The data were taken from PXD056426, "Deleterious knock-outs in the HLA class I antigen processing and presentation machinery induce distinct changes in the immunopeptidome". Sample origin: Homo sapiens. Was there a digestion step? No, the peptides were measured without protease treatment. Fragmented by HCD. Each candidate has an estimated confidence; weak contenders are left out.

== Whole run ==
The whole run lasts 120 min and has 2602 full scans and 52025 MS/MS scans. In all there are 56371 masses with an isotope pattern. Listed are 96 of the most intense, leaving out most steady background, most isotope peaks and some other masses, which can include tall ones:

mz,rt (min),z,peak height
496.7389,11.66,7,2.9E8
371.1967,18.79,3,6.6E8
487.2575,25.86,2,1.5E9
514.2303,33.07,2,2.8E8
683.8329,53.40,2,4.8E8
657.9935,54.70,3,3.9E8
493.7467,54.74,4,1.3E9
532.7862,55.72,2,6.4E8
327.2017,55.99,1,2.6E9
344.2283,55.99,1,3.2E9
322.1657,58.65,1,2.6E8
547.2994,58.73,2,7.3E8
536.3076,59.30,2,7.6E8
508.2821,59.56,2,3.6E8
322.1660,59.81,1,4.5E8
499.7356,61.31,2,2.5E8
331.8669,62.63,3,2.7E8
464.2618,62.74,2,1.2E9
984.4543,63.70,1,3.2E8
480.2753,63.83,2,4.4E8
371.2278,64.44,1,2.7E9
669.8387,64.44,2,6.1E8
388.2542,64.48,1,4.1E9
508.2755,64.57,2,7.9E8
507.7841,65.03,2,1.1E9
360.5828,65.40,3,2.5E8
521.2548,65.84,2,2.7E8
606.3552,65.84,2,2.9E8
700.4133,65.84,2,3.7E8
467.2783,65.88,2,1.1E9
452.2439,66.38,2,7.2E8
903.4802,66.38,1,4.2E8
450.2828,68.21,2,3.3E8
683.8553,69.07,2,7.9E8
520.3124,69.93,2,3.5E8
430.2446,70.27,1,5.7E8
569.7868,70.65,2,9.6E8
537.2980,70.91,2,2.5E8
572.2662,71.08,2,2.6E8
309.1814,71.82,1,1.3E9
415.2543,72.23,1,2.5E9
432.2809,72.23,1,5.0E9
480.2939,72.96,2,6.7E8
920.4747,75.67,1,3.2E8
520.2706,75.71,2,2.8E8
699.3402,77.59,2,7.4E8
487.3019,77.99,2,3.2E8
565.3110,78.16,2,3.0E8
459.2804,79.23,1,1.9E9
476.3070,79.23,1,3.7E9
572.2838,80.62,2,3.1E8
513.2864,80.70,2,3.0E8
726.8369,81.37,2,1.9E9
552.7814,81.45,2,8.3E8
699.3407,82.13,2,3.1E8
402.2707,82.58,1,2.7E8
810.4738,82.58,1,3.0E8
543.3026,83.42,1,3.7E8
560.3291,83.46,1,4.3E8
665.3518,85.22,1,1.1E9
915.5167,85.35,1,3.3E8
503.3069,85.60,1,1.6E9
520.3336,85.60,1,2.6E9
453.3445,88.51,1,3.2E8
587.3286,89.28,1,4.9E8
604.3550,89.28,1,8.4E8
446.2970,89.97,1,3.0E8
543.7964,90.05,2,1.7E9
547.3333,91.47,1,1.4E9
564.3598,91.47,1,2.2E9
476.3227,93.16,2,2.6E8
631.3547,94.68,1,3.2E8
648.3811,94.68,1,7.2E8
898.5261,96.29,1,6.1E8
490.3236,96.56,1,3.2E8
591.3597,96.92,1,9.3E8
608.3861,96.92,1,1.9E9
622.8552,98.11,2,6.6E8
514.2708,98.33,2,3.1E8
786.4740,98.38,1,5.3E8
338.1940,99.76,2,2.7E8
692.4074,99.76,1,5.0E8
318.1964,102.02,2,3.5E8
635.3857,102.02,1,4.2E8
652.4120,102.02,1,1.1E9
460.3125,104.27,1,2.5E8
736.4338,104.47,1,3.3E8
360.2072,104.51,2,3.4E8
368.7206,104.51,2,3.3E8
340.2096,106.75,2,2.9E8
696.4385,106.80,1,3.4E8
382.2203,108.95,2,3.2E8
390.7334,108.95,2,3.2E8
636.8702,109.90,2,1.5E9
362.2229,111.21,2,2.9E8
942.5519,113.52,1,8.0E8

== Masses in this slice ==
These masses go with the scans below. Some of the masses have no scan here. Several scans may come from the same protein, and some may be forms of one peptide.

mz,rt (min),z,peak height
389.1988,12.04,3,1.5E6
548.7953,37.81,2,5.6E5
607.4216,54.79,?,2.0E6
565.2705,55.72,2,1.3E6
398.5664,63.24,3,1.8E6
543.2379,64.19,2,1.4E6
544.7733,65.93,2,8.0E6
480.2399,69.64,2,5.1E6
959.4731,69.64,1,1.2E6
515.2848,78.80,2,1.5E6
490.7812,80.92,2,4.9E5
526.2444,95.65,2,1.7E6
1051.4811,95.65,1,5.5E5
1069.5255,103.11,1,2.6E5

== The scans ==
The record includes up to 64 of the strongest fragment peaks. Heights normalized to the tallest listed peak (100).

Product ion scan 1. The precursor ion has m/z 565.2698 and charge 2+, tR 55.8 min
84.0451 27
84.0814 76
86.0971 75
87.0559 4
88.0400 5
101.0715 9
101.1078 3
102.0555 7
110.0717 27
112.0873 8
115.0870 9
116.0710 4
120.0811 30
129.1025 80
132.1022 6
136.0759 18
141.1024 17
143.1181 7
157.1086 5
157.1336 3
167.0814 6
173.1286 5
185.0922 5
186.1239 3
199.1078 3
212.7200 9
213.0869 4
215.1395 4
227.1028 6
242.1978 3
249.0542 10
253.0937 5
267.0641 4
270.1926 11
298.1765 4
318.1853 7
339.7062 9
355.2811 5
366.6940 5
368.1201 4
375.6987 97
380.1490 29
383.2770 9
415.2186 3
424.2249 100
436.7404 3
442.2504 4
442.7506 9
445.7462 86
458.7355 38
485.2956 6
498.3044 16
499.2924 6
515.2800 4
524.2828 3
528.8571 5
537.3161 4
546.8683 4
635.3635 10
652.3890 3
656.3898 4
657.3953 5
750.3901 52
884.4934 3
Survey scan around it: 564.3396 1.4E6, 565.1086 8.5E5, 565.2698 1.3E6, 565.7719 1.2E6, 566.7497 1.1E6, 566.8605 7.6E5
Labelled peaks: no ion series assigned
Rank 1: none found

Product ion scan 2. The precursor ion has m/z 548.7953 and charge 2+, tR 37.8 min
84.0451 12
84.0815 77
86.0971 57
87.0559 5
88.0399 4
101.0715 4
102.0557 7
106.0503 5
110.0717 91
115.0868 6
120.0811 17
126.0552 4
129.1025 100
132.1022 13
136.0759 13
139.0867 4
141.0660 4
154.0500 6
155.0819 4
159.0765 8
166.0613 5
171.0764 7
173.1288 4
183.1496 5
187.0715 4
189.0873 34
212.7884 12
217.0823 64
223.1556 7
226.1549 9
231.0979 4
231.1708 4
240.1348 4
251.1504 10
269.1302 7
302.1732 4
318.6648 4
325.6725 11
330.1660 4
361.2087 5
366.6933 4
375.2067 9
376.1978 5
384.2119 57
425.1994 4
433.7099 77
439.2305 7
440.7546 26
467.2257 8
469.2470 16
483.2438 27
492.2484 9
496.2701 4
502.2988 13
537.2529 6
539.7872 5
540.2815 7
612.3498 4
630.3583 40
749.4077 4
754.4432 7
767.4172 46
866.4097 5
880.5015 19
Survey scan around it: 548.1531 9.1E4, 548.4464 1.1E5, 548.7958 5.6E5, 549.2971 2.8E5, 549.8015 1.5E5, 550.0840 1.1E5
Labelled peaks: y1 +L at 132.1022, y2 +V at 231.1708, y4 +RD at 502.2988, y5 +Q at 630.3583, y6 +H at 767.4172, y6^2 at 384.2119, y7 +L at 880.5015, y7^2 at 440.7546, b2 +SE at 217.0823, b3 +L at 330.1660, b4 +H at 467.2257, b6^2 +QR at 376.1978, b7 +D at 866.4097, b7^2 at 433.7099, b8^2 +V at 483.2438, y5-18 at 612.3498, y6-18 at 749.4077, y6-18^2 at 375.2067, y8-18^2 at 496.2701, b7-17^2 at 425.1994, a2 at 189.0873, a3 at 302.1732, a4 at 439.2305, parent-18^2 at 539.7872, parent-17^2 at 540.2815, int LH-28 at 223.1556, int LH at 251.1504, int HQRD at 537.2529, Imm-E-18 at 84.0451, Imm-L/I at 86.0971, Imm-D at 88.0399, Imm-Q at 101.0715, Imm-E at 102.0557, Imm-H at 110.0717
Rank 1: SELHQRDVL (99%)
From: Tubulin-specific chaperone C (TBCC, Q15814)

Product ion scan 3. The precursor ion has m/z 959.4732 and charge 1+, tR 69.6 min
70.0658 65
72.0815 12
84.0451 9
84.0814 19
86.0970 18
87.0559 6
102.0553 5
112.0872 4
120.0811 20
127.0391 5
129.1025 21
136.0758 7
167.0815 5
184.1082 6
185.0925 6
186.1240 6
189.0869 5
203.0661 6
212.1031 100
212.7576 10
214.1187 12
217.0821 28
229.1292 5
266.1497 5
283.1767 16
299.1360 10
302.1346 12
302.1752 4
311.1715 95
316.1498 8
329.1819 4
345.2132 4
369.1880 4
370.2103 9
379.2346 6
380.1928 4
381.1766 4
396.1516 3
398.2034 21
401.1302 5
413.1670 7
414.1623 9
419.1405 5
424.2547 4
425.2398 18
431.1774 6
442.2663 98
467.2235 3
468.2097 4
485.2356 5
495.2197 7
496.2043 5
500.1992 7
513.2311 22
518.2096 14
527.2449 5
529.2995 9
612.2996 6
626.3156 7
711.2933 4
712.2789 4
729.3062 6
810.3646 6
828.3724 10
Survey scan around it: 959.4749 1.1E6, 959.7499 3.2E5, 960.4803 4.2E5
Labelled peaks: y3 +NVL at 345.2132, y4 +P at 442.2663, y5 +S at 529.2995, b2 +SE at 217.0821, b3 +V at 316.1498, b4 +D at 431.1774, b5 +S at 518.2096, b7 +PN at 729.3062, b8 +V at 828.3724, y4-18 at 424.2547, y4-17 at 425.2398, y6-18 at 626.3156, b4-18 at 413.1670, b5-18 at 500.1992, b7-18 at 711.2933, b7-17 at 712.2789, b8-18 at 810.3646, a2 at 189.0869, int SPN at 299.1360, int VDS at 302.1346, int PNV at 311.1715, int SPNV at 398.2034, int DSPN at 414.1623, Imm-P at 70.0658, Imm-V at 72.0815, Imm-E-18 at 84.0451, Imm-L/I at 86.0970, Imm-N at 87.0559, Imm-E at 102.0553
Rank 1: SEVDSPNVL (99%)
From: Zinc finger protein 217 (ZNF217, O75362)

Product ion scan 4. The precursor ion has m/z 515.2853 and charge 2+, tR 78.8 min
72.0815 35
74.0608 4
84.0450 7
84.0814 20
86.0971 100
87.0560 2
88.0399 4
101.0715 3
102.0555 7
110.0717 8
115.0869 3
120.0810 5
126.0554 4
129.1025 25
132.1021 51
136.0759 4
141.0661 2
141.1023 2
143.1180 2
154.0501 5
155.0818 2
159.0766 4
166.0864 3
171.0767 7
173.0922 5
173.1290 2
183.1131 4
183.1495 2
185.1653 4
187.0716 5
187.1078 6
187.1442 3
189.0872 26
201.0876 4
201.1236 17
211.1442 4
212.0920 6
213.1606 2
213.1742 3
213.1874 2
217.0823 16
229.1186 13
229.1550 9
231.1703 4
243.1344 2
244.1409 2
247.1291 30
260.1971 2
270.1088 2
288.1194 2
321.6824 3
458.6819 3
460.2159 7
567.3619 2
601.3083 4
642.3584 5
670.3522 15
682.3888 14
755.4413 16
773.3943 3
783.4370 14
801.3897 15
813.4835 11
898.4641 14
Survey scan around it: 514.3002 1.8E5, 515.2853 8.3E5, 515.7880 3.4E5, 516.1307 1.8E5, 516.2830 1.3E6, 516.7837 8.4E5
Labelled peaks: y1 +L at 132.1021, y2 +D at 247.1291, y7 at 813.4835, b2 +SE at 217.0823, b4 +SR at 460.2159, b6 +PL at 670.3522, b7 +I at 783.4370, b8 +D at 898.4641, y2-18 at 229.1186, a2 at 189.0872, a6 at 642.3584, a7 at 755.4413, int PL-28 at 183.1495, int PL at 211.1442, int SR at 244.1409, Imm-E-18 at 84.0450, Imm-L/I at 86.0971, Imm-D at 88.0399, Imm-E at 102.0555
Rank 1: SESRPLIDL (99%)
From: G2 and S phase-expressed protein 1 (GTSE1, Q9NYZ3)

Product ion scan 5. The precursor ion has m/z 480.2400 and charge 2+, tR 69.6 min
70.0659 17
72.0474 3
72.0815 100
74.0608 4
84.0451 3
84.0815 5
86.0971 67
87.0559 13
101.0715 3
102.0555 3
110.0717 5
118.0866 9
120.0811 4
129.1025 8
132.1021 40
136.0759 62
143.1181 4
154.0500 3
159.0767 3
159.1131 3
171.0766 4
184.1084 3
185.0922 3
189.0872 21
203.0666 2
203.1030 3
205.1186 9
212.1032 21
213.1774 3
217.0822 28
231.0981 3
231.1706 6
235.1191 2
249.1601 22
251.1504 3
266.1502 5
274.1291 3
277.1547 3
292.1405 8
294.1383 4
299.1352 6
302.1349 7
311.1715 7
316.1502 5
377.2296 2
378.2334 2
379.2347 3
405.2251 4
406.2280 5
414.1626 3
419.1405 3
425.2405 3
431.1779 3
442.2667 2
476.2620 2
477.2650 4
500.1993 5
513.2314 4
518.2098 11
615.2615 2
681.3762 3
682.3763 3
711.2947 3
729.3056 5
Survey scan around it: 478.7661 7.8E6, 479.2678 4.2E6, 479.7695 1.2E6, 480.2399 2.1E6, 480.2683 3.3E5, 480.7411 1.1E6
Same neutral mass as scan 3, in a different charge state and at about the same time. Recurring here: that scan's b2, b3, b4, b5, b7 and y4.
Labelled peaks: y1 +L at 132.1021, y2 +V at 231.1706, y4 +PN at 442.2667, b2 +SE at 217.0822, b3 +V at 316.1502, b4 +D at 431.1779, b5 +S at 518.2098, b6 +P at 615.2615, b7 +N at 729.3056, y4-17 at 425.2405, b5-18 at 500.1993, b7-18 at 711.2947, a2 at 189.0872, int PN-28 at 184.1084, int SP at 185.0922, int DS at 203.0666, int PN at 212.1032, int SPN at 299.1352, int VDS at 302.1349, int PNV at 311.1715, int DSPN at 414.1626, Imm-P at 70.0659, Imm-V at 72.0815, Imm-E-18 at 84.0451, Imm-L/I at 86.0971, Imm-N at 87.0559, Imm-E at 102.0555
Rank 1: SEVDSPNVL (99%)
From: Zinc finger protein 217 (ZNF217, O75362)

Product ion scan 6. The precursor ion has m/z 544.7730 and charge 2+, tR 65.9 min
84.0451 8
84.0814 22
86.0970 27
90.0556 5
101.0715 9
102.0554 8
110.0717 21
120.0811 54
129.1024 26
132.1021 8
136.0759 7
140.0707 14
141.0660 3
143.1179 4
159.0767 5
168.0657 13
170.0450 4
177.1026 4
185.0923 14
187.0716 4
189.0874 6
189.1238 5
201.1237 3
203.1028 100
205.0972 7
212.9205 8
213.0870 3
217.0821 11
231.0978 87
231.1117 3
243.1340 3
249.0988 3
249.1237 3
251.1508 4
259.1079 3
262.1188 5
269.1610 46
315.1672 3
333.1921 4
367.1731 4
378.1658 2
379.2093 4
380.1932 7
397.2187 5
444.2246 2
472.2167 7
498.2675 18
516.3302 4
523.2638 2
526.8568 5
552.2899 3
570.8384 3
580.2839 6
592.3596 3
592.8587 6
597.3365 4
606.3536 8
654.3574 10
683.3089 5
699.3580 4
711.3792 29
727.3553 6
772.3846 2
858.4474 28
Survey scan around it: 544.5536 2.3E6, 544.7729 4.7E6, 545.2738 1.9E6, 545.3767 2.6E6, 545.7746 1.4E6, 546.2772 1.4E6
Labelled peaks: y1 +L at 132.1021, y2 +H at 269.1610, y3 +Q at 397.2187, y4 +T at 498.2675, y5 +V at 597.3365, y6 +G at 654.3574, y7 +G at 711.3792, y8 +F at 858.4474, b2 +TE at 231.0978, b3 +F at 378.1658, y2-18 at 251.1508, y3-18 at 379.2093, y3-17 at 380.1932, b2-18 at 213.0870, a2 at 203.1028, int FG-28 at 177.1026, int VT at 201.1237, int FG at 205.0972, int FGG at 262.1188, int GGVT at 315.1672, int TQH at 367.1731, Imm-E-18 at 84.0451, Imm-L/I at 86.0970, Imm-Q at 101.0715, Imm-E at 102.0554, Imm-H at 110.0717, Imm-F at 120.0811
Rank 1: TEFGGVTQHL (99%)
From: Separin (ESPL1, Q14674)

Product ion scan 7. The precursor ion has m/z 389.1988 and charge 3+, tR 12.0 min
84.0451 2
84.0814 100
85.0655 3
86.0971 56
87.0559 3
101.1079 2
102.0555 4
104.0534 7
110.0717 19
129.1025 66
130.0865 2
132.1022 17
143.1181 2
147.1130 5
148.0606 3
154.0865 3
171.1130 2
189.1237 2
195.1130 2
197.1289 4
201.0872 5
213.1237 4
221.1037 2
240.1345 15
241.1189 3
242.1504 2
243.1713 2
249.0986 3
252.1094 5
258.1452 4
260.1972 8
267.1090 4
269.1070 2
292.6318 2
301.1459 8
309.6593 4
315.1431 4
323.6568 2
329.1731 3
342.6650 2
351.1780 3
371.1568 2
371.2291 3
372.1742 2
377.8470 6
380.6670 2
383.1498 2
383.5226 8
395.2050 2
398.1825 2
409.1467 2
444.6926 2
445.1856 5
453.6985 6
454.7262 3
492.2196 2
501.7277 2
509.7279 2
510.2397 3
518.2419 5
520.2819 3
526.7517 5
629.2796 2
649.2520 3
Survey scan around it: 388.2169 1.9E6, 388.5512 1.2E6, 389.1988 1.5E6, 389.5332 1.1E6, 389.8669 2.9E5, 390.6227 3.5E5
Labelled peaks: y1 +L at 132.1022, y2 +K at 260.1972, y4 +ME at 520.2819, y5^2 +H at 329.1731, y7^2 +HN at 454.7262, b2 +KE at 258.1452, b3 +H at 395.2050, b5^2 +NH at 323.6568, b7^2 +ME at 453.6985, y2-17 at 243.1713, y3-18 at 371.2291, y8-18^2 at 510.2397, b2-18 at 240.1345, b2-17 at 241.1189, b4-17 at 492.2196, b5-17 at 629.2796, b5-17^2 at 315.1431, b6-17^2 at 380.6670, b7-18^2 at 444.6926, b7-17^2 at 445.1856, a1 at 101.1079, parent-17^3 at 383.5226, int NHM at 383.1498, Imm-E-18 at 84.0451, Imm-K-17 at 84.0814, Imm-L/I at 86.0971, Imm-N at 87.0559, Imm-E at 102.0555, Imm-M at 104.0534, Imm-H at 110.0717
Rank 1: KEHNHMEKL (99%)
From: Acetoacetyl-CoA synthetase (AACS, Q86V21)

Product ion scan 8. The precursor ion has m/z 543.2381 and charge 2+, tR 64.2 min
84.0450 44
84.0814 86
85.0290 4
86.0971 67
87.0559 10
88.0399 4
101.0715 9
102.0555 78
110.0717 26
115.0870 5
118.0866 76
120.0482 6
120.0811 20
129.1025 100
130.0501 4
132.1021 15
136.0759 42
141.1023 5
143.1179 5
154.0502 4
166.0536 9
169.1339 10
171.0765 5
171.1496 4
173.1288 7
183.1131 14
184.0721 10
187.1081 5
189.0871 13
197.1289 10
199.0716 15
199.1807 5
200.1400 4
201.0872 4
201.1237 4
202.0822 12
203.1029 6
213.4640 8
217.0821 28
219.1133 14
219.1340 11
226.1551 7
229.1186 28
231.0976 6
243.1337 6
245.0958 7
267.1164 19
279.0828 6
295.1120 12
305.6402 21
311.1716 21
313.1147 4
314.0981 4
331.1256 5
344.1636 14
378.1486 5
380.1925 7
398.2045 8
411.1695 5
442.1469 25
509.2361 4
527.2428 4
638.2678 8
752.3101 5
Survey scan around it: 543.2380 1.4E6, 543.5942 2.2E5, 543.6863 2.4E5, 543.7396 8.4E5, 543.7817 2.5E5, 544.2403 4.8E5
Labelled peaks: y1 +V at 118.0866, b2 +YM at 295.1120, b3 +M[Oxidation] at 442.1469, b5 +PV at 638.2678, b6 +N at 752.3101, y2-18 at 229.1186, b3-64 at 378.1486, a2 at 267.1164, int PVN at 311.1716, int NSE-18 at 313.1147, int NSE at 331.1256, int M[Oxidation]PV at 344.1636, int PVNS at 398.2045, int PVNSE at 527.2428, Imm-E-18 at 84.0450, Imm-N at 87.0559, Imm-E at 102.0555, Imm-Y at 136.0759
Rank 1: YMM[Oxidation]PVNSEV (95%)
From: Kinetochore protein Nuf2 (NUF2, Q9BZD4)

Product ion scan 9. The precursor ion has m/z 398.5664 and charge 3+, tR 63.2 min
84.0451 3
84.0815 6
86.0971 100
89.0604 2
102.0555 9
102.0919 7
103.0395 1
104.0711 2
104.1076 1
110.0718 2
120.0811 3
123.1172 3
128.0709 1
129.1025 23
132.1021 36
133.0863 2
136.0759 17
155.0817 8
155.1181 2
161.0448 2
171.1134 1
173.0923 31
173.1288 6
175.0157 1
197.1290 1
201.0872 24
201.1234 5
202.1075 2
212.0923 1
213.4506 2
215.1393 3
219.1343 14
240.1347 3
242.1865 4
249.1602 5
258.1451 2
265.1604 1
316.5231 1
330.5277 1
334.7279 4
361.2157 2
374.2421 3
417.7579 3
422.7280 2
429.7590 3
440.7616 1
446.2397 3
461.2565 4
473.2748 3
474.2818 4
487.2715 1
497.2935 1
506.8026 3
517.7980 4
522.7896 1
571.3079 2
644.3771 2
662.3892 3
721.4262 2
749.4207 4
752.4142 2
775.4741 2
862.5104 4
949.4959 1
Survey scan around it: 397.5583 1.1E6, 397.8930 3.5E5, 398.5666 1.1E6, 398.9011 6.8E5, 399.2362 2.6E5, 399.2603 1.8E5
Labelled peaks: y1 +L at 132.1021, y2 +S at 219.1343, y6 at 752.4142, y7^2 +K at 440.7616, b2 +AE at 201.0872, b5 +LKE at 571.3079, y2-18 at 201.1234, y7-18 at 862.5104, b7-18^2 at 422.7280, b9-18^2 at 522.7896, a2 at 173.0923, int KE-18 at 240.1347, int LK at 242.1865, int KE at 258.1451, Imm-E-18 at 84.0451, Imm-K-17 at 84.0815, Imm-L/I at 86.0971, Imm-E at 102.0555, Imm-Y at 136.0759
Rank 1: AELKEKYISL (99%)
From: GRIP and coiled-coil domain-containing protein 1 (GCC1, Q96CN9)

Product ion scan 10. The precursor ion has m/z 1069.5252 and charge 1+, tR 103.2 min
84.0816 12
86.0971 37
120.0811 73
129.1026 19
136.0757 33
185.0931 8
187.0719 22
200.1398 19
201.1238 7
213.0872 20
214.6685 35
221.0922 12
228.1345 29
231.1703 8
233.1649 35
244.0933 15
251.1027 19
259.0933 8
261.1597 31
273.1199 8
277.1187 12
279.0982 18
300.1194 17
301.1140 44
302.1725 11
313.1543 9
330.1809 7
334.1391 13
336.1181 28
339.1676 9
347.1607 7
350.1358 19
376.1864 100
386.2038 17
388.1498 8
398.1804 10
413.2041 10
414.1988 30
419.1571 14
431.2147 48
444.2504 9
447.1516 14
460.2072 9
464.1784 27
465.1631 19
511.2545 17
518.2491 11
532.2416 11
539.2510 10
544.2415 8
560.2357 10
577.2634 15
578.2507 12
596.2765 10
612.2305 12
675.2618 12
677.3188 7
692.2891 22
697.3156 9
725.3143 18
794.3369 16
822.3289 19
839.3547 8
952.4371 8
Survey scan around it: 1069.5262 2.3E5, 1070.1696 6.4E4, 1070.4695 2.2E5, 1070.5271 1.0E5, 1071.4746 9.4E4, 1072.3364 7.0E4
Labelled peaks: y2 +LV at 231.1703, b2 +FL at 261.1597, b3 +D at 376.1864, b4 +Y at 539.2510, b5 +G at 596.2765, b6 +E at 725.3143, b7 +N at 839.3547, b8 +L at 952.4371, y6-17 at 677.3188, b7-17 at 822.3289, a2 at 233.1649, a4 at 511.2545, a6 at 697.3156, int GEN at 301.1140, int DYG at 336.1181, int YGE at 350.1358, int GENL at 414.1988, int YGEN at 464.1784, int DYGE at 465.1631, Imm-L/I at 86.0971, Imm-F at 120.0811, Imm-Y at 136.0757
Rank 1: FLDYGENLV (99%)
From: Separin (ESPL1, Q14674)

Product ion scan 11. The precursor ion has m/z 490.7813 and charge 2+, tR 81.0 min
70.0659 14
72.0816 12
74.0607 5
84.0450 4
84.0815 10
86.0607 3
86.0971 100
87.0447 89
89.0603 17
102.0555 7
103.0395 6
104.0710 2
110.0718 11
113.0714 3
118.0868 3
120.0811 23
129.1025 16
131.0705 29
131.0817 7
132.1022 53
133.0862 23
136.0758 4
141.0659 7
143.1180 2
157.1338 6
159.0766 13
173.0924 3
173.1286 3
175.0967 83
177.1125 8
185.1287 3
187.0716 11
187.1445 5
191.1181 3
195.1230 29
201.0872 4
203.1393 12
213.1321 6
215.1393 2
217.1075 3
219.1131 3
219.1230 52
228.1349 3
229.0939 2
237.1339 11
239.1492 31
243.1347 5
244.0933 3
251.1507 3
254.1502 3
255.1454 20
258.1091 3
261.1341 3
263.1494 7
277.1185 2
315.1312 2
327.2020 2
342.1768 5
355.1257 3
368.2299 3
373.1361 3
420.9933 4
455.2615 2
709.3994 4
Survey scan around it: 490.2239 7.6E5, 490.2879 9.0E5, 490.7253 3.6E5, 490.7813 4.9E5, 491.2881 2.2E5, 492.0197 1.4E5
Labelled peaks: y1 +V at 118.0868, y2 +H at 255.1454, y3 +I at 368.2299, y6 +NNL at 709.3994, b2 +GT at 159.0766, y2-18 at 237.1339, b2-18 at 141.0659, b3-18 at 254.1502, a2 at 131.0817, int INN at 342.1768, int INNL at 455.2615, Imm-V at 72.0816, Imm-T at 74.0607, Imm-L/I at 86.0971, Imm-H at 110.0718
Rank 1: GTINNLIHV (98%)
From: 5'-AMP-activated protein kinase subunit beta-2 (PRKAB2, O43741)

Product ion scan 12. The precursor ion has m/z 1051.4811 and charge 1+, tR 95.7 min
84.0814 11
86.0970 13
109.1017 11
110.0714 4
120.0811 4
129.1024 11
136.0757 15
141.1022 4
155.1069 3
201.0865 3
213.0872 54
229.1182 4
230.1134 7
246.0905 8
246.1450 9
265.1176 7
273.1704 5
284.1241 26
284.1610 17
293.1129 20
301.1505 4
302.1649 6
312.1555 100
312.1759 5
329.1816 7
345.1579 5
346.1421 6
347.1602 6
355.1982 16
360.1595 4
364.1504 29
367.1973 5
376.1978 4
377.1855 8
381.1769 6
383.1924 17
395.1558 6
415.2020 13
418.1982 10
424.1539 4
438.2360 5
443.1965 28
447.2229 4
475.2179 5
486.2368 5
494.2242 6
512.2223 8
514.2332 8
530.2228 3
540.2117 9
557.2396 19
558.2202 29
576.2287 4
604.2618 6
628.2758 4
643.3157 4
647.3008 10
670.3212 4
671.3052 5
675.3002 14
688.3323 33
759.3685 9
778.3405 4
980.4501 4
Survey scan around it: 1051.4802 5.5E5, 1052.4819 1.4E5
Labelled peaks: y2 +NL at 246.1450, y3 +M at 377.1855, y6 +PDV at 688.3323, y7 +A at 759.3685, b2 +YE at 293.1129, b3 +A at 364.1504, b5 +PD at 576.2287, b6 +V at 675.3002, y6-18 at 670.3212, y6-17 at 671.3052, b4-18 at 443.1965, b5-18 at 558.2202, a2 at 265.1176, a6 at 647.3008, int APD at 284.1241, int PDV at 312.1555, int VMN at 345.1579, int DVM at 346.1421, int APDV at 383.1924, int PDVMN at 557.2396, Imm-L/I at 86.0970, Imm-Y at 136.0757
Rank 1: YEAPDVMNL (99%)
From: Nucleoporin SEH1 (SEH1L, Q96EE3)

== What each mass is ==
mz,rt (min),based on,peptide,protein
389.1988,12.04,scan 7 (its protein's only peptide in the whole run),KEHNHMEKL,AACS (rests on one peptide)
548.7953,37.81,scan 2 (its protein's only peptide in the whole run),SELHQRDVL,TBCC (rests on one peptide)
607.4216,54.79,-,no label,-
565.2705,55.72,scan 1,no label,-
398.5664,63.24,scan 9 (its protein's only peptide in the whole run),AELKEKYISL,GCC1 (rests on one peptide)
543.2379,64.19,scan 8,YMM[Oxidation]PVNSEV,NUF2
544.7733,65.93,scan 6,TEFGGVTQHL,ESPL1
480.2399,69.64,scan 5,SEVDSPNVL,ZNF217
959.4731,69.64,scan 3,SEVDSPNVL,ZNF217
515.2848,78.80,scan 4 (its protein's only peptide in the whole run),SESRPLIDL,GTSE1 (rests on one peptide)
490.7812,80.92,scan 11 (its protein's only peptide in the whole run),GTINNLIHV,PRKAB2 (rests on one peptide)
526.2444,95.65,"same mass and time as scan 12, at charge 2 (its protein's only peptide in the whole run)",YEAPDVMNL,SEH1L (rests on one peptide)
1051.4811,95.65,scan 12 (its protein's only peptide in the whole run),YEAPDVMNL,SEH1L (rests on one peptide)
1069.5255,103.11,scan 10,FLDYGENLV,ESPL1

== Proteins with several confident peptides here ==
- Scans 6 and 10: 2 peptides of Separin (ESPL1, Q14674). These scans cover residues 970-978 and 1062-1071 of its 2120 residues.